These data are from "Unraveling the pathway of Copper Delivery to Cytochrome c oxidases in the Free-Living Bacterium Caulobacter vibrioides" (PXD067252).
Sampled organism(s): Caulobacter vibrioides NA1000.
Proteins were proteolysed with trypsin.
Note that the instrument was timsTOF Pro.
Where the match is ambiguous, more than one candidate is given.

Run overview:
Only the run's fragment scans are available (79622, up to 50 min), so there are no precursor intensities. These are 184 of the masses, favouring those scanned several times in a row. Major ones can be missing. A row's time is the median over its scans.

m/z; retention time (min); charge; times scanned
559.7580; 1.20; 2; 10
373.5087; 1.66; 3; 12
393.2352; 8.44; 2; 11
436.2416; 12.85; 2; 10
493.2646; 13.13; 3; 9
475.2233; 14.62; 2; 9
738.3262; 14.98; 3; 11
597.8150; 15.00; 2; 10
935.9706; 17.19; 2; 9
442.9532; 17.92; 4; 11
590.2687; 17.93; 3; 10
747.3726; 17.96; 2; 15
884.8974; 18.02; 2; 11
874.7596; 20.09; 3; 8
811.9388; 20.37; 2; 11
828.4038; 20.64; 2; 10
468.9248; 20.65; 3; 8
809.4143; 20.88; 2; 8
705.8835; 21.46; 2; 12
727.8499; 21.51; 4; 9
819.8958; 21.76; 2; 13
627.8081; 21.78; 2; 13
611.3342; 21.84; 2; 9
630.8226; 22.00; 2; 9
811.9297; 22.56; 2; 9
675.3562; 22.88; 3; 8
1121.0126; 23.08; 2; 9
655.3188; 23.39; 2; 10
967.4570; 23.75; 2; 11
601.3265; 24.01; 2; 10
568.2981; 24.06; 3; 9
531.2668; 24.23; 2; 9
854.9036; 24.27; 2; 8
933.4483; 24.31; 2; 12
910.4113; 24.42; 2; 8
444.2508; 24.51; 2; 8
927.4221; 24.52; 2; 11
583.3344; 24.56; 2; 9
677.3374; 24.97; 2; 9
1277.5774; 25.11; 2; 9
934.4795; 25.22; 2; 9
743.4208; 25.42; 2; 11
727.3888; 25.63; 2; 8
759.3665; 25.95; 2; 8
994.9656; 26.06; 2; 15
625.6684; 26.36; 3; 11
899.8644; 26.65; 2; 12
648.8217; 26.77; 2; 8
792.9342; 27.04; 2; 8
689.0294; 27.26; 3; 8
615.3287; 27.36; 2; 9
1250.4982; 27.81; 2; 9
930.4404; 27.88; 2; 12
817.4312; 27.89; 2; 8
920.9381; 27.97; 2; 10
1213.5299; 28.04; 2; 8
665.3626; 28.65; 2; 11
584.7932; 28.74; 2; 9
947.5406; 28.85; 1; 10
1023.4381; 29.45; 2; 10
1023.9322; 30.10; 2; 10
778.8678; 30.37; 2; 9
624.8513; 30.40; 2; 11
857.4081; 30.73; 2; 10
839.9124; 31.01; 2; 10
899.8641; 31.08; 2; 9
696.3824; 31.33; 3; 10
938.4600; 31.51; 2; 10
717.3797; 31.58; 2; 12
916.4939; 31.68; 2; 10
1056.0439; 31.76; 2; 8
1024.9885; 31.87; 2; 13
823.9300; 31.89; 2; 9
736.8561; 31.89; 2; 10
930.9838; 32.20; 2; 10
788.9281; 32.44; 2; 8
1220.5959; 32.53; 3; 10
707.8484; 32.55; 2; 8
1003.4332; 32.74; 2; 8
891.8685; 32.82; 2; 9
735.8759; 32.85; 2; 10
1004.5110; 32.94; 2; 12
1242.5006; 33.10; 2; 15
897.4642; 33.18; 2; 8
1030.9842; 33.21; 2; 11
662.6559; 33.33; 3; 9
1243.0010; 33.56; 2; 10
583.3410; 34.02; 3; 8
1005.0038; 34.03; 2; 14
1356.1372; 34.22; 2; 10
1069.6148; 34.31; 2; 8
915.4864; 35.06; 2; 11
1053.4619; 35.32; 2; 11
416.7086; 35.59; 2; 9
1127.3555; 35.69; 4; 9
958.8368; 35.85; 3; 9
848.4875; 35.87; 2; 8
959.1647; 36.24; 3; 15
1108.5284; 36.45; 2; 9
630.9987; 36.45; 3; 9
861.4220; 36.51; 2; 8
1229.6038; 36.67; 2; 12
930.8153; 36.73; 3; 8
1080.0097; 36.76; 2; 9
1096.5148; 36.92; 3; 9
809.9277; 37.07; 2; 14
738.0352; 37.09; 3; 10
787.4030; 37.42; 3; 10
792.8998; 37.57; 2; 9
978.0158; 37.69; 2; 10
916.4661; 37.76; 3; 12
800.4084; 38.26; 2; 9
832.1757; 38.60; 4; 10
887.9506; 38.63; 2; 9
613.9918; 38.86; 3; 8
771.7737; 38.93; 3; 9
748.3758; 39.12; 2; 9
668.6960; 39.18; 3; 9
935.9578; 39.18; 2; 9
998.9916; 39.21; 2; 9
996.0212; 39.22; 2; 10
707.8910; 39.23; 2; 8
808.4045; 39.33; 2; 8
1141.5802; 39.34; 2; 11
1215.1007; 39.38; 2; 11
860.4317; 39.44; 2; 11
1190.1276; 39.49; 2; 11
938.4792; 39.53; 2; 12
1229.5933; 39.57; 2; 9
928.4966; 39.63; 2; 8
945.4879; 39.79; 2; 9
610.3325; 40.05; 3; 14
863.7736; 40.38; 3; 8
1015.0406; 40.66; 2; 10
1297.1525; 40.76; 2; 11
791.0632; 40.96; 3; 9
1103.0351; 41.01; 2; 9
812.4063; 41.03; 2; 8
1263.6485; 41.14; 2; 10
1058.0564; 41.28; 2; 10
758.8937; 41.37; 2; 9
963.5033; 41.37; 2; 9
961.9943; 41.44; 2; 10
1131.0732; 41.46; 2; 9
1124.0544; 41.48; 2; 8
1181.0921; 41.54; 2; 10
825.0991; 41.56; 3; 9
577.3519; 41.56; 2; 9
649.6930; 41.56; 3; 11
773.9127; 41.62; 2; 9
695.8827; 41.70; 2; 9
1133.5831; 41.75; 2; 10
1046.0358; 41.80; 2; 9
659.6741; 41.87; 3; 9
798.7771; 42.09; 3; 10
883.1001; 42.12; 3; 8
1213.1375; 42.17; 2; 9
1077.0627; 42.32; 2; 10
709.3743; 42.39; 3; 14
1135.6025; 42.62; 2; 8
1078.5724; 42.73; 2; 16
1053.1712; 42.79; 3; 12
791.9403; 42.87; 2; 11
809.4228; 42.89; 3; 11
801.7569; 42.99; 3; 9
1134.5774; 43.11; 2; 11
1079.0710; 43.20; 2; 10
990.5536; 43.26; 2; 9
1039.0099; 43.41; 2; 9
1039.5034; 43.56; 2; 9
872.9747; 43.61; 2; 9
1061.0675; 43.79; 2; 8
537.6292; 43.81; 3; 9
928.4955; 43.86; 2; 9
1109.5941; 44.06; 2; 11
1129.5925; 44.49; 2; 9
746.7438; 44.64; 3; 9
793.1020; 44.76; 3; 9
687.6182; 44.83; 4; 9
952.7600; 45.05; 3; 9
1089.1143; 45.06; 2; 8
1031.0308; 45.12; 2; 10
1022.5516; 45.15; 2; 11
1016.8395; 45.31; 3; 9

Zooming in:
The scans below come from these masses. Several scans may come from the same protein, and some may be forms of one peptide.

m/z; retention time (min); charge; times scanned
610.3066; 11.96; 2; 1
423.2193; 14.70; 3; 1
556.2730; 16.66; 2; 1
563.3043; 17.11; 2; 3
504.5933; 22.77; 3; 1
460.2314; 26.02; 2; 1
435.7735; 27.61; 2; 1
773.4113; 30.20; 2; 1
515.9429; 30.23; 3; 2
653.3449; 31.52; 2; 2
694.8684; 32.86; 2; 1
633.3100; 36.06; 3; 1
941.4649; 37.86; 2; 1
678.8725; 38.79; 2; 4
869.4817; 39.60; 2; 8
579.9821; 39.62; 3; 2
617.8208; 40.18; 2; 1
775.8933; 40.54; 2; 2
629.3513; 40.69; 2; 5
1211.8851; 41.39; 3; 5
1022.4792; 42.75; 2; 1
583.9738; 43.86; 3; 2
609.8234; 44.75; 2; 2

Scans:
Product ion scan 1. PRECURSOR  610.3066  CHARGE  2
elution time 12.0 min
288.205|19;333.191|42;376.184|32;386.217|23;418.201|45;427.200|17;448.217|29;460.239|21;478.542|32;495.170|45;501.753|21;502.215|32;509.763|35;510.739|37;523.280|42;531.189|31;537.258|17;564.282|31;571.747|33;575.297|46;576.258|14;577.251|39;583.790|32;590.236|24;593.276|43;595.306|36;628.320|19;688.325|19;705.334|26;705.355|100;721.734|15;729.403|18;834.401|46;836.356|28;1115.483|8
Candidate peptides:
* AKWEKEDTGR - near certain
Source protein: DNA topoisomerase 4 subunit A (parC, O54478)
Ion assignments: 333.191 (y3), 386.217 (b3), 448.217 (y4), 502.215 (int. EKED), 510.739 (y8^2), 577.251 (y5), 688.325 (y6-NH3), 705.355 (y6), 834.401 (y7)

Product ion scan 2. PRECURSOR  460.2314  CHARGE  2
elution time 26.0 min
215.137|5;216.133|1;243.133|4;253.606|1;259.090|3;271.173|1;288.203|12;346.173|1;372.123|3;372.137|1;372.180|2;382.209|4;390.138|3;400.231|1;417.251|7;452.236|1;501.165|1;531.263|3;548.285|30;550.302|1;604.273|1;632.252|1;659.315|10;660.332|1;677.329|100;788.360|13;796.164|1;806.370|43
Candidate peptides:
* LEEMEIR - near certain
Source protein: DNA topoisomerase 4 subunit A (parC, O54478)
Ion assignments: 215.137 (a2), 243.133 (b2), 259.090 (int. EE), 271.173 (y2-NH3), 288.203 (y2), 372.180 (b3), 417.251 (y3), 531.263 (y4-NH3), 548.285 (y4), 632.252 (b5), 659.315 (y5-H2O), 677.329 (y5), 788.360 (y6-H2O), 806.370 (y6)

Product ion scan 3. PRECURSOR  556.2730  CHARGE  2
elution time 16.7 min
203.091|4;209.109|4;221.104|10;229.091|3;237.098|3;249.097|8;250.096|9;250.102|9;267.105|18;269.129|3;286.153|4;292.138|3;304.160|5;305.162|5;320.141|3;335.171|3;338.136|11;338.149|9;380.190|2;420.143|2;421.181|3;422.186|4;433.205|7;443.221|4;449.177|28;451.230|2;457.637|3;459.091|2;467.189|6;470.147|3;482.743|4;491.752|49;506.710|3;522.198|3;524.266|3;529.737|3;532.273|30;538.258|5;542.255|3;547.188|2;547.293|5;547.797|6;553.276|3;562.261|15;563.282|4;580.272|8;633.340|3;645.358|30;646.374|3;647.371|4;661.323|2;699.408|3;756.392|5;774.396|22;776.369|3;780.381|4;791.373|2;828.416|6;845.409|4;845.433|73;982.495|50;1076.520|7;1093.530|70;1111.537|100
Candidate peptides:
* EHAELVEER - near certain
Source protein: DNA topoisomerase 4 subunit A (parC, O54478)
Ion assignments: 249.097 (b2-H2O), 267.105 (b2), 286.153 (y2-H2O), 304.160 (y2), 338.149 (b3), 433.205 (y3), 449.177 (b4-H2O), 451.230 (int. HAEL), 467.189 (b4), 482.743 (y8-H2O^2), 491.752 (y8^2), 532.273 (y4), 562.261 (b5-H2O), 580.272 (b5), 645.358 (y5), 661.323 (b6-H2O), 756.392 (y6-H2O), 774.396 (y6), 828.416 (y7-NH3), 845.433 (y7), 982.495 (y8), 1111.537 (parent)

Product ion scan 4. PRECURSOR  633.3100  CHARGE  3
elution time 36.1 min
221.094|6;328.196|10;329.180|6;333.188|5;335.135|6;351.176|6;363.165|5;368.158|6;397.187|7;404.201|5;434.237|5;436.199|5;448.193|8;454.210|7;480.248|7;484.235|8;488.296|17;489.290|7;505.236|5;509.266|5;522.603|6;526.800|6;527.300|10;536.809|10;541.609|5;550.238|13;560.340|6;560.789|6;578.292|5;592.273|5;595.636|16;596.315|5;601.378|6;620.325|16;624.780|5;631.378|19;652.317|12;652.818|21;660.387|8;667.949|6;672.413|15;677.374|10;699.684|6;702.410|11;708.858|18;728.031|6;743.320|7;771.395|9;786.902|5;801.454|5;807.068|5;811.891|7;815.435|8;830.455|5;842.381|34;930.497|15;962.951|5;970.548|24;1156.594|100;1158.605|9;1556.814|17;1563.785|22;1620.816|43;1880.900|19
Candidate peptides:
* GGYGFLM(+15.99)PEEEALANRK - near certain
Source protein: DNA topoisomerase 4 subunit A (parC, O54478)
Ion assignments: 328.196 (y6-NH3^2), 335.135 (b4), 368.158 (int. YGF), 488.296 (y4), 601.378 (y5), 652.317 (y11^2), 672.413 (y6), 708.858 (y12^2), 801.454 (y7), 930.497 (y8), 1156.594 (y10), 1556.814 (y14-CH4SO), 1563.785 (y13), 1620.816 (y14)

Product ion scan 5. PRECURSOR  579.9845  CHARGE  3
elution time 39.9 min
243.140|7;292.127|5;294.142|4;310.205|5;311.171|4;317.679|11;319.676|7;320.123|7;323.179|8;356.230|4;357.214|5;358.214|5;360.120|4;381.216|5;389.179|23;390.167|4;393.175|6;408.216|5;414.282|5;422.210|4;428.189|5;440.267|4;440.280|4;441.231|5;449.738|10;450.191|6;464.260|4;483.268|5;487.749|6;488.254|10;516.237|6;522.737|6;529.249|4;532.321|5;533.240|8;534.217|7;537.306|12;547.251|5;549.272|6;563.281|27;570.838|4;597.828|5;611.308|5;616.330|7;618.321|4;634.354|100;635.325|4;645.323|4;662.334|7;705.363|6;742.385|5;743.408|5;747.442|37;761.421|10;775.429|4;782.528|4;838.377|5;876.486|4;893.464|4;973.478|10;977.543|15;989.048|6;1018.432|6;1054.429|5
Candidate peptides:
* GTYQIVVTEIPYQVK - near certain
Source protein: DNA topoisomerase 4 subunit A (parC, O54478)
Ion assignments: 292.127 (int. YQ), 294.142 (a3), 317.679 (y5^2), 356.230 (y3-H2O), 357.214 (y3-NH3), 393.175 (int. TYQ), 450.191 (b4), 488.254 (int. PYQV), 537.306 (y4), 563.281 (b5), 634.354 (y5), 645.323 (b6-NH3), 743.408 (b7-H2O), 747.442 (y6), 761.421 (b7), 876.486 (y7), 977.543 (y8)

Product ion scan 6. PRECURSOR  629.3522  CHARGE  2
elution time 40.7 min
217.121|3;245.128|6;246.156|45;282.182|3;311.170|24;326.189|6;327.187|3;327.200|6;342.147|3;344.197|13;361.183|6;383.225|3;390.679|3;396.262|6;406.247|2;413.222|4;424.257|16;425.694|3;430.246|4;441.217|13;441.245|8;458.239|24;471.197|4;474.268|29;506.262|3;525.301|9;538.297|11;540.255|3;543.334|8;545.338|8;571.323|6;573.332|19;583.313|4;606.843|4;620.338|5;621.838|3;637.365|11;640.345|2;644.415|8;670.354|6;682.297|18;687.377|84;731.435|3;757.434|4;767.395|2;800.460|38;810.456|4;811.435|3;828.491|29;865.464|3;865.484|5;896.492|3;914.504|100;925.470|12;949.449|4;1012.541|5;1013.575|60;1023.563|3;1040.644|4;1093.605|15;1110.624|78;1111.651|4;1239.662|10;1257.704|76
Candidate peptides:
* FPVNINVLDAR - near certain
Source protein: DNA topoisomerase 4 subunit A (parC, O54478)
Ion assignments: 245.128 (b2), 246.156 (y2), 311.170 (int. PVN), 326.189 (b3-H2O), 327.200 (int. VNI), 344.197 (b3), 361.183 (y3), 424.257 (int. PVNI), 430.246 (a4), 441.217 (b4-NH3), 441.245 (int. VNIN), 458.239 (b4), 474.268 (y4), 538.297 (int. PVNIN), 571.323 (b5), 573.332 (y5), 620.338 (parent-H2O^2), 637.365 (int. PVNINV), 670.354 (y6-NH3), 687.377 (y6), 800.460 (y7), 896.492 (y8-H2O), 914.504 (y8), 1012.541 (b9), 1013.575 (y9), 1093.605 (y10-NH3), 1110.624 (y10)

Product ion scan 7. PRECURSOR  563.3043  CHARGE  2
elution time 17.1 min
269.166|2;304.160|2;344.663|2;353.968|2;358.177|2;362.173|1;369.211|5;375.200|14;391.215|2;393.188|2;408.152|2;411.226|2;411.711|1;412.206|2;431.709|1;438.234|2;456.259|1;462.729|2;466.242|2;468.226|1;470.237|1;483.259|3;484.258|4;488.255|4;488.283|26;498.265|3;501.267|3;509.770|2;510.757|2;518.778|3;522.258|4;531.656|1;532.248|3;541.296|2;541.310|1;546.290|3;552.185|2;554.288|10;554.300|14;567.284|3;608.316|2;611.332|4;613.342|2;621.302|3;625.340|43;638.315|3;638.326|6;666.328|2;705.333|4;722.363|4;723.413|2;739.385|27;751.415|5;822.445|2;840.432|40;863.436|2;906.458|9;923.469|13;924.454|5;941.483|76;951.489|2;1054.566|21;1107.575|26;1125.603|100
Candidate peptides:
* ALTTNHIAER - near certain
Source protein: TetR-family transcriptional regulator (CCNA_00959, A0A0H3C519)
Ion assignments: 304.160 (y2), 358.177 (y3-NH3), 369.211 (b4-H2O), 375.200 (y3), 411.711 (y7-H2O^2), 412.206 (y7-NH3^2), 462.729 (y8-NH3^2), 466.242 (int. TNHI), 483.259 (b5-H2O), 488.283 (y4), 501.267 (b5), 518.778 (y9-H2O^2), 554.300 (parent-H2O^2), 608.316 (y5-NH3), 621.302 (b6-NH3), 625.340 (y5), 638.326 (b6), 722.363 (y6-NH3), 723.413 (a7), 739.385 (y6), 751.415 (b7), 822.445 (b8), 840.432 (y7), 923.469 (y8-H2O), 924.454 (y8-NH3), 941.483 (y8), 951.489 (b9), 1054.566 (y9), 1125.603 (parent)

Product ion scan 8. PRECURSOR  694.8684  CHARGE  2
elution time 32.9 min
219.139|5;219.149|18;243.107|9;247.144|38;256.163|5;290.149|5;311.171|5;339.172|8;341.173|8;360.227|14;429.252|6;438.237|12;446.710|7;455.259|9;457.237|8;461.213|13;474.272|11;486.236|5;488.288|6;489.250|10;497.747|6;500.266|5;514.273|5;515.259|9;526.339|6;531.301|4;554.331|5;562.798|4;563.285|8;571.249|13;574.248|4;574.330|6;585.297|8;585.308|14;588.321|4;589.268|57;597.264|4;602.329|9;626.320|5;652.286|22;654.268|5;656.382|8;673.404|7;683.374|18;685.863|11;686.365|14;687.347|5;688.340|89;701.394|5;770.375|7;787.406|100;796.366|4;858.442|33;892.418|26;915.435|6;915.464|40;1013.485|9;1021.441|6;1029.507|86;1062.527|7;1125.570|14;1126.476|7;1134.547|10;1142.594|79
Candidate peptides:
* FVLNGAVVQNGDR - near certain
Source protein: Probable flagellum biosynthesis repressor protein FlbT (flbT, B8H5S2)
Ion assignments: 219.149 (a2), 243.107 (int. QN), 247.144 (b2), 290.149 (y2), 360.227 (b3), 461.213 (y4), 474.272 (b4), 514.273 (b5-NH3), 515.259 (y10^2), 531.301 (b5), 562.798 (y11-H2O^2), 563.285 (y11-NH3^2), 585.308 (b6-NH3), 589.268 (y5), 602.329 (b6), 673.404 (a7), 685.863 (parent-H2O^2), 686.365 (parent-NH3^2), 688.340 (y6), 701.394 (b7), 770.375 (y7-NH3), 787.406 (y7), 858.442 (y8), 915.464 (y9), 1029.507 (y10), 1125.570 (y11-NH3), 1142.594 (y11)

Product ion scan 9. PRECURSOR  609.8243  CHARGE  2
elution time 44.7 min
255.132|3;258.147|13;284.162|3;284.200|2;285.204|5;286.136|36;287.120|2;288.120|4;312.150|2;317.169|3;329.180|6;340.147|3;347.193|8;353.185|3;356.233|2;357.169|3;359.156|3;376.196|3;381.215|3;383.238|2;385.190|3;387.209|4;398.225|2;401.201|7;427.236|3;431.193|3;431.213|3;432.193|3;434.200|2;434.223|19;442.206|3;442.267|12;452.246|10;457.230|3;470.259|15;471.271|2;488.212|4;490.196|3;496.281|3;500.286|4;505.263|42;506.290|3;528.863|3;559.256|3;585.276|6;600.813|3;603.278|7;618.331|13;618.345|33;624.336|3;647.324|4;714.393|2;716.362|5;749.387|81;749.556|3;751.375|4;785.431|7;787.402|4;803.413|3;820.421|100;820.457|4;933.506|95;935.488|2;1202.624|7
Candidate peptides:
* DGILAMLASEAK - near certain
Source protein: DNA topoisomerase 4 subunit A (parC, O54478)
Ion assignments: 258.147 (a3), 286.136 (b3), 288.120 (int. ASE), 329.180 (y3-H2O), 347.193 (y3), 359.156 (int. ASEA), 381.215 (b4-H2O), 387.209 (int. AMLA), 401.201 (int. LASE), 434.223 (y4), 442.267 (a5), 452.246 (b5-H2O), 470.259 (b5), 505.263 (y5), 600.813 (parent-H2O^2), 618.345 (y6), 714.393 (b7), 749.387 (y7), 785.431 (b8), 803.413 (y8-NH3), 820.421 (y8), 933.506 (y9)

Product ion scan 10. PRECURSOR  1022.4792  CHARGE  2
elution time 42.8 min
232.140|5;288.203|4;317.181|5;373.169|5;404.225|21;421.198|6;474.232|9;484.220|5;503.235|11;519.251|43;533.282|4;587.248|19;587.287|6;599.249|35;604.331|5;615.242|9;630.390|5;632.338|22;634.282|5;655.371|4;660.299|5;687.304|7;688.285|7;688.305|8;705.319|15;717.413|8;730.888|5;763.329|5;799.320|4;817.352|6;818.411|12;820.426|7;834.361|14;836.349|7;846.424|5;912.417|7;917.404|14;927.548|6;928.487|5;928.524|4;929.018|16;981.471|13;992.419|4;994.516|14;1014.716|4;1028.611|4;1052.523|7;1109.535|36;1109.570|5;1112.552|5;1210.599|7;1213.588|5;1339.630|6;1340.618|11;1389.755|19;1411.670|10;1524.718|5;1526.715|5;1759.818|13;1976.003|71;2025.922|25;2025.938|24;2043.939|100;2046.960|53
Candidate peptides:
* DGLSFNAETGAYWIDTAGR - near certain
Source protein: DNA topoisomerase 4 subunit A (parC, O54478)
Ion assignments: 232.140 (y2), 373.169 (b4), 404.225 (y4), 519.251 (y5), 632.338 (y6), 634.282 (b6), 687.304 (b7-H2O), 688.285 (b7-NH3), 705.319 (b7), 817.352 (b8-NH3), 818.411 (y7), 834.361 (b8), 917.404 (b9-H2O), 981.471 (y8), 992.419 (b10), 1052.523 (y9), 1109.535 (y10), 1210.599 (y11), 1339.630 (y12), 1524.718 (y14), 2043.939 (parent)

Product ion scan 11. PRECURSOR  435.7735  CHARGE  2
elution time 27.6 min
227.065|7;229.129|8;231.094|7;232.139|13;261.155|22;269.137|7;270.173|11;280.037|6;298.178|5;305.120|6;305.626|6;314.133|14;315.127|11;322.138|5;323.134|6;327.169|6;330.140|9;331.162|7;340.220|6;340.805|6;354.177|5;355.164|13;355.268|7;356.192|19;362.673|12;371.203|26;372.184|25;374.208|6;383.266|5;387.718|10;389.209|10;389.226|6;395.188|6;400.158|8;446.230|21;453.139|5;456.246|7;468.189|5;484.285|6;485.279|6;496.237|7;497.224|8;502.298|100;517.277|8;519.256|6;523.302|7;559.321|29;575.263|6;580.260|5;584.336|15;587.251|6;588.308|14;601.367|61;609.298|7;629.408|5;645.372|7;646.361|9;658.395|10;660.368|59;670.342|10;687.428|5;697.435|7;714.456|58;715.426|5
Candidate peptides:
* GVLVLQNK - near certain
Source protein: Probable flagellum biosynthesis repressor protein FlbT (flbT, B8H5S2)
Ion assignments: 261.155 (y2), 356.192 (int. LQN), 371.203 (y3-H2O), 372.184 (y3-NH3), 484.285 (y4-H2O), 502.298 (y4), 584.336 (y5-NH3), 601.367 (y5), 714.456 (y6)

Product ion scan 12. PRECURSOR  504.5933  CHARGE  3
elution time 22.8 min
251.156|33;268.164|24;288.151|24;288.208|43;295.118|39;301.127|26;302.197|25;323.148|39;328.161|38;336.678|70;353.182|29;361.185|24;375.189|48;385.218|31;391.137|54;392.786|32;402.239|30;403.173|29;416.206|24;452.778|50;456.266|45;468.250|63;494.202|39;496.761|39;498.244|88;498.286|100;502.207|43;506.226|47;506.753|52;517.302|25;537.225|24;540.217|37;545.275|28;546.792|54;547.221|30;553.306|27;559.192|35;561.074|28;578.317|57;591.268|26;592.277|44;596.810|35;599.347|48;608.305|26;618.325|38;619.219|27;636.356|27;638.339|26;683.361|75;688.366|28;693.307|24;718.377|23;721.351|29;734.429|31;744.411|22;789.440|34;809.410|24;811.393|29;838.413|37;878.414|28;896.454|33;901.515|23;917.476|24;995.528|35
Candidate peptides:
* ANHPPVAVLDHADR - very likely
Source protein: Salicylate hydroxylase (CCNA_00539, A0A0H3C627)
Ion assignments: 323.148 (b3), 361.185 (y3), 403.173 (b4-NH3), 498.244 (y4), 546.792 (y10^2), 896.454 (y8), 995.528 (y9)

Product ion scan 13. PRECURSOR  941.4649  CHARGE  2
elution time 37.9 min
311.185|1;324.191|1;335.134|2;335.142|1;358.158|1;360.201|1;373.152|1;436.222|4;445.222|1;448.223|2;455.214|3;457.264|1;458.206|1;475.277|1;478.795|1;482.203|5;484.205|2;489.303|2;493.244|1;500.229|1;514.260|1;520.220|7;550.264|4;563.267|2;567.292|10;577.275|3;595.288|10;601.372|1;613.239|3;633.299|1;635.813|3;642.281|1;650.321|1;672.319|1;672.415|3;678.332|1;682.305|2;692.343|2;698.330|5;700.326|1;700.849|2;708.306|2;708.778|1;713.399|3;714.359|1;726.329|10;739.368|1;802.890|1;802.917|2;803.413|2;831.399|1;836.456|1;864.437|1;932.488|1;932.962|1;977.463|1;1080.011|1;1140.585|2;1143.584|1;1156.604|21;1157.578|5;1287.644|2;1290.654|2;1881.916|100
Relative to scan 4, the neutral mass is about 15.99 Da lighter. Recurring here: that scan's b4, y5, y6 and y10.
Candidate peptides:
* GGYGFLMPEEEALANRK - very likely
Source protein: DNA topoisomerase 4 subunit A (parC, O54478)
Ion assignments: 335.134 (b4), 482.203 (b5), 567.292 (a6), 577.275 (b6-H2O), 595.288 (b6), 601.372 (y5), 635.813 (y11-NH3^2), 672.415 (y6), 692.343 (y12-NH3^2), 698.330 (a7), 708.306 (b7-H2O), 726.329 (b7), 802.917 (y14^2), 803.413 (y14^2+i), 932.962 (parent-NH3^2), 1156.604 (y10), 1287.644 (y11), 1881.916 (parent)

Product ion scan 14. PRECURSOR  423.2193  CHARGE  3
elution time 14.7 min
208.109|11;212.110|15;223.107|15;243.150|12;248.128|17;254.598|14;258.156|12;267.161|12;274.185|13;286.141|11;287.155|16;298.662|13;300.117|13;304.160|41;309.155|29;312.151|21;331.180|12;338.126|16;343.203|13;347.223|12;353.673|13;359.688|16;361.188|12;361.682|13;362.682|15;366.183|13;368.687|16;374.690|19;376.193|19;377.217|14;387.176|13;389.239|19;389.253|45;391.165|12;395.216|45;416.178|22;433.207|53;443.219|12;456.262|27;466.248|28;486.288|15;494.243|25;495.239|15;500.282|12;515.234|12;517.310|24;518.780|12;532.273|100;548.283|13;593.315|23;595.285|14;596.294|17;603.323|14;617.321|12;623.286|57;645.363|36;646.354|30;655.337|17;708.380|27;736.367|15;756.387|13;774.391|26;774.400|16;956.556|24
Compared with scan 3, the neutral mass is about 156.10 Da heavier. Shared peaks include that scan's y2, y3, y4, y5 and y6. Shifted by that mass: scan 3's b3 to 494.243 (b4 here), b4 to 623.286 (b5 here), b5 to 736.367 (b6 here).
Candidate peptides:
* REHAELVEER - near certain
Source protein: DNA topoisomerase 4 subunit A (parC, O54478)
Ion assignments: 212.110 (b3^2), 258.156 (a2), 304.160 (y2), 312.151 (b5^2), 359.688 (b6-H2O^2), 368.687 (b6^2), 395.216 (a3), 416.178 (y3-NH3), 433.207 (y3), 494.243 (b4), 532.273 (y4), 623.286 (b5), 645.363 (y5), 708.380 (a6), 736.367 (b6), 756.387 (y6-H2O), 774.400 (y6)

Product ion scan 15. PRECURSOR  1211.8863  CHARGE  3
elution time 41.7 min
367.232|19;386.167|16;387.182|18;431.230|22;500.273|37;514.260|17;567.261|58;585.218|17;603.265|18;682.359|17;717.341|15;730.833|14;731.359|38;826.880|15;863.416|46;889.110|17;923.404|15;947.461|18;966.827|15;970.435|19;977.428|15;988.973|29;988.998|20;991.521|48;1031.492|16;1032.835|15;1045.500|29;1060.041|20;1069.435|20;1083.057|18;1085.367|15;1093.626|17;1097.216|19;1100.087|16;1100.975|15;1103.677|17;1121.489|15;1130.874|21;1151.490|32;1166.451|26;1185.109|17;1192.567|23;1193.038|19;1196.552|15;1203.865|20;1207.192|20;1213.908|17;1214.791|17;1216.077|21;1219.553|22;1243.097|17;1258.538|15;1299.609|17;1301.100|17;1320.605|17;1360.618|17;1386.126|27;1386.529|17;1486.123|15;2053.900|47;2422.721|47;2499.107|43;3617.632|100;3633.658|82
Candidate peptides: unassigned

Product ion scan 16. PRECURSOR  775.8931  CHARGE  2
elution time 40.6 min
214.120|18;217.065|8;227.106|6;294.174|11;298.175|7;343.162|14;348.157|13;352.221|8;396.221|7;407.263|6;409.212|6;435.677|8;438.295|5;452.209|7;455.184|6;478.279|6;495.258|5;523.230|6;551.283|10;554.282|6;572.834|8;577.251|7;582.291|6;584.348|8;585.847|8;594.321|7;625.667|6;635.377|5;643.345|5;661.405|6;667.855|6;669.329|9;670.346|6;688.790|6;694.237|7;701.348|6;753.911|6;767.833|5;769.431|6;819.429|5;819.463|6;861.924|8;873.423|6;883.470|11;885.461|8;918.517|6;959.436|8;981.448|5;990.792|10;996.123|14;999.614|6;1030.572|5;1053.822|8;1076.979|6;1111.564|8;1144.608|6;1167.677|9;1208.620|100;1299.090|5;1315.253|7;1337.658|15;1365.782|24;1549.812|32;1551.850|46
Candidate peptides:
* NVEPEVLM(+15.99)ESLFK - very likely
Source protein: DNA topoisomerase 4 subunit A (parC, O54478)
Ion assignments: 214.120 (b2), 343.162 (b3), 407.263 (y3), 669.329 (y11^2), 819.463 (y7-CH4SO), 883.470 (y7), 1111.564 (y9), 1208.620 (y10), 1337.658 (y11)

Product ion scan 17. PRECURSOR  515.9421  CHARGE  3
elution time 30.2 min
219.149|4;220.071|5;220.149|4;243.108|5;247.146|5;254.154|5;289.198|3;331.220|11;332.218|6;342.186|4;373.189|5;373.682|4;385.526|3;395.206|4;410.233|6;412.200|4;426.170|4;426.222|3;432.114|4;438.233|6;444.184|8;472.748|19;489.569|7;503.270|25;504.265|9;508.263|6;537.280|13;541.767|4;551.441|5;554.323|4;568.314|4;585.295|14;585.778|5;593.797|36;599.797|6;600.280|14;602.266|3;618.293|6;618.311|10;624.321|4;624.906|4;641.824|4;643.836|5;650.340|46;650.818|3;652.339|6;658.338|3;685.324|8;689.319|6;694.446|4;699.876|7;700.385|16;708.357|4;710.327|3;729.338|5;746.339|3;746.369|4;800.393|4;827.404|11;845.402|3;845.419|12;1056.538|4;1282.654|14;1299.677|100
Relative to scan 8, the neutral mass is about 157.08 Da heavier. Shared peaks include scan 8's b2. Shifted by that mass, divided by the ion's charge: that scan's y4 to 618.293 (y5 here), y6 to 845.419 (y7 here), y10^2 to 593.797 (y11^2 here), y11 to 1299.677 (y12 here).
Candidate peptides:
* FVLNGAVVQN(+0.98)GDRR - very likely
Source protein: Probable flagellum biosynthesis repressor protein FlbT (flbT, B8H5S2)
Ion assignments: 219.149 (a2), 243.108 (int. NGA), 247.146 (b2), 331.220 (y2), 373.682 (y6^2), 444.184 (int. N(+0.98)GDR), 472.748 (y8^2), 503.270 (y4), 508.263 (y9^2), 585.295 (b6-NH3), 593.797 (y11^2), 600.280 (y5-H2O), 618.293 (y5), 641.824 (y12-NH3^2), 650.340 (y12^2), 699.876 (y13^2), 729.338 (y6-NH3), 827.404 (y7-H2O), 845.419 (y7), 1282.654 (y12-NH3), 1299.677 (y12)

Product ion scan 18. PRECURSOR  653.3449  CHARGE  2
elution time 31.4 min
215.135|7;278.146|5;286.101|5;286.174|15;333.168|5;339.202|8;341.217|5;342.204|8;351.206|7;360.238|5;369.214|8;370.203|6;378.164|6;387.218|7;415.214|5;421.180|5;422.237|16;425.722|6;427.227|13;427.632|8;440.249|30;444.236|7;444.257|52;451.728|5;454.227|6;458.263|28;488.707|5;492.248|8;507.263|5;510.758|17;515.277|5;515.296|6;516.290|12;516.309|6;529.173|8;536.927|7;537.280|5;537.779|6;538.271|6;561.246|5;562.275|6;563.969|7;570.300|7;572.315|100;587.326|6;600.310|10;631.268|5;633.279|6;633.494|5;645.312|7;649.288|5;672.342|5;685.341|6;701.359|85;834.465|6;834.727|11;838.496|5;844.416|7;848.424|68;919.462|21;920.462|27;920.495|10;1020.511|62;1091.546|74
Candidate peptides:
* TLATAFEGAPATR - near certain
Source protein: TetR-family transcriptional regulator (CCNA_00959, A0A0H3C519)
Ion assignments: 215.135 (b2), 278.146 (y6-NH3^2), 286.174 (b3), 369.214 (b4-H2O), 387.218 (b4), 427.227 (y4-NH3), 440.249 (b5-H2O), 444.257 (y4), 451.728 (y9-NH3^2), 458.263 (b5), 510.758 (y10^2), 515.296 (y5), 537.280 (y11-H2O^2), 537.779 (y11-H2O^2+i), 572.315 (y6), 587.326 (b6-H2O), 701.359 (y7), 844.416 (b9-H2O), 848.424 (y8), 919.462 (y9), 1020.511 (y10), 1091.546 (y11)

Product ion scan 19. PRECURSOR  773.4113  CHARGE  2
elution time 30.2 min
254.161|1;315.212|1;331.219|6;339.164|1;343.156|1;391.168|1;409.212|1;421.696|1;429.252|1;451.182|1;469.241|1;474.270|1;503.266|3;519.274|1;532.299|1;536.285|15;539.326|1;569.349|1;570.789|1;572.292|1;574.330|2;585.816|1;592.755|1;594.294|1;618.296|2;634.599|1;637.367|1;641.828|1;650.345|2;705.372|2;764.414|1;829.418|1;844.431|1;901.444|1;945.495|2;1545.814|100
The same neutral mass as scan 17, at another charge and at about the same time. A modification may sit on another residue here, which would move the fragments between the two sites. Shared peaks include scan 17's y2, y4 and y12^2.
Candidate peptides:
* FVLN(+0.98)GAVVQNGDRR - toss-up
* FVLNGAVVQN(+0.98)GDRR - long shot
Source protein: Probable flagellum biosynthesis repressor protein FlbT (flbT, B8H5S2)
Ion assignments for the first candidate: 331.219 (y2), 503.266 (y4), 536.285 (y10^2), 641.828 (y12-NH3^2), 650.345 (y12^2), 764.414 (parent-H2O^2), 844.431 (y7), 1545.814 (parent)

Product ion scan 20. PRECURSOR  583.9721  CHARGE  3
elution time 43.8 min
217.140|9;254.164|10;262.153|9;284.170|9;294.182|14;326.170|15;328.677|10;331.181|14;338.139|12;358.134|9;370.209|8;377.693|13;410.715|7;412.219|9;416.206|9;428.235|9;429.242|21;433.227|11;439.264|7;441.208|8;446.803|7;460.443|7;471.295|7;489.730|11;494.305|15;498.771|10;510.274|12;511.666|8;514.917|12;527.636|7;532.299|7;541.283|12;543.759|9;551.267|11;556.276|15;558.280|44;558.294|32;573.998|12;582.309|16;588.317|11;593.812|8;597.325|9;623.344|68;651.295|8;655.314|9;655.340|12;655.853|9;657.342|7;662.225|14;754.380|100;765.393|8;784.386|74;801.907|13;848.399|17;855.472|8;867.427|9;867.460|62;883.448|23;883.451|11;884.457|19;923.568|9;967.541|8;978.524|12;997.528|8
Candidate peptides:
* SKNVEPEVLMESLFK - near certain
Source protein: DNA topoisomerase 4 subunit A (parC, O54478)
Ion assignments: 294.182 (y2), 326.170 (int. VEP), 377.693 (y6^2), 412.219 (b4-NH3), 429.242 (b4), 433.227 (b8-H2O^2), 494.305 (y4), 498.771 (b9^2), 558.294 (b5), 623.344 (y5), 655.340 (b6), 754.380 (y6), 784.386 (b7), 867.460 (y7), 883.451 (b8), 978.524 (b9-H2O)

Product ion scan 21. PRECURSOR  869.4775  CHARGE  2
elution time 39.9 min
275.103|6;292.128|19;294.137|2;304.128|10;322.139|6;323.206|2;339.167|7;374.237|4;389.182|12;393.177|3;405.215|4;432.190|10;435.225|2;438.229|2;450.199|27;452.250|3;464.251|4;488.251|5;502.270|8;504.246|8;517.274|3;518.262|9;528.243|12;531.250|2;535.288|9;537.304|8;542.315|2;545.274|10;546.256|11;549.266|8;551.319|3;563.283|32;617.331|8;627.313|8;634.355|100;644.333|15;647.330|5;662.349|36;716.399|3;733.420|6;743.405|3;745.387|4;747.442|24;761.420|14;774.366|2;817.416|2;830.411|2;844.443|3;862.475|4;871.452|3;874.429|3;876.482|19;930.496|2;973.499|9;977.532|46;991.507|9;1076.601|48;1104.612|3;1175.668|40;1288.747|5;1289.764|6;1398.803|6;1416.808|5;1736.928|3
Same neutral mass as scan 5, at another charge and at about the same time. Shared peaks include that scan's b4, b5, b7, y4, y5, y6, y7 and y8.
Candidate peptides:
* GTYQIVVTEIPYQVK - near certain
Source protein: DNA topoisomerase 4 subunit A (parC, O54478)
Ion assignments: 292.128 (int. YQ), 304.128 (b3-H2O), 322.139 (b3), 374.237 (y3), 389.182 (int. PYQ), 393.177 (int. TYQ), 405.215 (int. YQI), 432.190 (b4-H2O), 450.199 (b4), 488.251 (int. PYQV), 502.270 (int. IPYQ), 535.288 (a5), 537.304 (y4), 545.274 (b5-H2O), 546.256 (b5-NH3), 563.283 (b5), 617.331 (y5-NH3), 634.355 (y5), 662.349 (b6), 733.420 (a7), 743.405 (b7-H2O), 747.442 (y6), 761.420 (b7), 862.475 (b8), 876.482 (y7), 973.499 (b9-H2O), 977.532 (y8), 991.507 (b9), 1076.601 (y9), 1175.668 (y10), 1288.747 (y11), 1398.803 (y12-H2O), 1416.808 (y12)

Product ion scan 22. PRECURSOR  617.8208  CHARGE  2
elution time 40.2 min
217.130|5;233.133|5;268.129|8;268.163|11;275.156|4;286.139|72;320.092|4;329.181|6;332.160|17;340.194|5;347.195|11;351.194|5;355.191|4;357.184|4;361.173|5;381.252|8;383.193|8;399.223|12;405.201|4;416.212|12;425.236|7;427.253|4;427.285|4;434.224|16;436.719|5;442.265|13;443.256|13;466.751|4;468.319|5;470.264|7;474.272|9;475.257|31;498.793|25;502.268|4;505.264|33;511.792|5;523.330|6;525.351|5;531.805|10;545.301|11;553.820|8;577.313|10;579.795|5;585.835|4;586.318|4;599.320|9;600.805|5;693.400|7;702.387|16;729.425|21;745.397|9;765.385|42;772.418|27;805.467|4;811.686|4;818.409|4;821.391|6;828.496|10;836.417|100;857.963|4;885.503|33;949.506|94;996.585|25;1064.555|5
Compared with scan 9, the neutral mass is about 15.99 Da heavier. Shared peaks include scan 9's b3, b5, y3, y4 and y5. Moved by the same mass: that scan's y7 to 765.385, y8 to 836.417, y9 to 949.506.
Candidate peptides:
* DGILAM(+15.99)LASEAK - near certain
Source protein: DNA topoisomerase 4 subunit A (parC, O54478)
Ion assignments: 268.129 (b3-H2O), 286.139 (b3), 329.181 (y3-H2O), 347.195 (y3), 351.194 (y7-CH4SO^2), 383.193 (y7^2), 399.223 (b4), 416.212 (y4-H2O), 434.224 (y4), 442.265 (a5), 443.256 (y9-CH4SO^2), 466.751 (y9-NH3^2), 470.264 (b5), 475.257 (y9^2), 505.264 (y5), 531.805 (y10^2), 765.385 (y7), 772.418 (y8-CH4SO), 818.409 (y8-H2O), 836.417 (y8), 885.503 (y9-CH4SO), 949.506 (y9)

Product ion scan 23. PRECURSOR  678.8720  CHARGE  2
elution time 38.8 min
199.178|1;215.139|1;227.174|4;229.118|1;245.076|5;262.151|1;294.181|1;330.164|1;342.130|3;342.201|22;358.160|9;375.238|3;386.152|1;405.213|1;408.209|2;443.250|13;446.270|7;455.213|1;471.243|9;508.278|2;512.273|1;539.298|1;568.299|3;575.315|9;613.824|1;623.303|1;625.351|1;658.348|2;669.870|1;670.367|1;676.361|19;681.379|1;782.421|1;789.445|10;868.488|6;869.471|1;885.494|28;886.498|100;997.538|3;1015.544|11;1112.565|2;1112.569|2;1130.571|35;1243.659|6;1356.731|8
Candidate peptides:
* ILDEPLTEALSR - near certain
Source protein: DNA topoisomerase 4 subunit A (parC, O54478)
Ion assignments: 199.178 (a2), 215.139 (int. LT), 227.174 (b2), 229.118 (int. LD), 245.076 (int. DE), 262.151 (y2), 342.130 (int. DEP), 342.201 (b3), 358.160 (int. LDE), 375.238 (y3), 443.250 (a4), 446.270 (y4), 455.213 (int. LDEP), 471.243 (b4), 508.278 (y9^2), 512.273 (int. PLTEA), 568.299 (b5), 575.315 (y5), 613.824 (y11-NH3^2), 625.351 (int. PLTEAL), 658.348 (y6-H2O), 669.870 (parent-H2O^2), 670.367 (parent-NH3^2), 676.361 (y6), 681.379 (b6), 782.421 (b7), 789.445 (y7), 868.488 (y8-H2O), 869.471 (y8-NH3), 886.498 (y8), 997.538 (y9-H2O), 1015.544 (y9), 1112.565 (y10-H2O), 1130.571 (y10), 1243.659 (y11), 1356.731 (parent)

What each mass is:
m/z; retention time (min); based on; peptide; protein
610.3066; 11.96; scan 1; AKWEKEDTGR; parC
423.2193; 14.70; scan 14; REHAELVEER; parC
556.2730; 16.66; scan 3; EHAELVEER; parC
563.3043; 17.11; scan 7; ALTTNHIAER; TetR-family transcriptional regulator (A0A0H3C519)
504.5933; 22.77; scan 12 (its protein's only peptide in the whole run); ANHPPVAVLDHADR; Salicylate hydroxylase (A0A0H3C627) (rests on one peptide)
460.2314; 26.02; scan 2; LEEMEIR; parC
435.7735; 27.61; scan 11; GVLVLQNK; flbT
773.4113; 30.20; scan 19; FVLN(+0.98)GAVVQNGDRR (site uncertain); flbT
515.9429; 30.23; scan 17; FVLNGAVVQN(+0.98)GDRR; flbT
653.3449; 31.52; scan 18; TLATAFEGAPATR; TetR-family transcriptional regulator (A0A0H3C519)
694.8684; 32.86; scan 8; FVLNGAVVQNGDR; flbT
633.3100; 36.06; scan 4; GGYGFLM(+15.99)PEEEALANRK; parC
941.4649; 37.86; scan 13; GGYGFLMPEEEALANRK; parC
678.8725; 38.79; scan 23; ILDEPLTEALSR; parC
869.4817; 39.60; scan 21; GTYQIVVTEIPYQVK; parC
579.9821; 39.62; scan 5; GTYQIVVTEIPYQVK; parC
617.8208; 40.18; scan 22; DGILAM(+15.99)LASEAK; parC
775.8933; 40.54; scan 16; NVEPEVLM(+15.99)ESLFK; parC
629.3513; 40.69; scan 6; FPVNINVLDAR; parC
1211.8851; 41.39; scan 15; unlabelled; -
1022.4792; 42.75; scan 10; DGLSFNAETGAYWIDTAGR; parC
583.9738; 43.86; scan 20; SKNVEPEVLMESLFK; parC
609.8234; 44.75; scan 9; DGILAMLASEAK; parC

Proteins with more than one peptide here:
- Scans 1, 2, 3, 4, 5, 6, 9, 10, 13, 14, 16, 20, 21, 22 and 23: 12 peptides of DNA topoisomerase 4 subunit A (parC, O54478). These scans cover residues 18-29, 255-279, 318-332, 340-350, 443-471, 629-645 and 707-725 of its 759 residues.
- Scans 7 and 18: 2 peptides of TetR-family transcriptional regulator (CCNA_00959, A0A0H3C519). These scans cover residues 36-45 and 98-110 of its 212 residues.
- Scans 8, 11, 17 and 19: 3 peptides of Probable flagellum biosynthesis repressor protein FlbT (flbT, B8H5S2). These scans cover residues 13-34 of its 141 residues.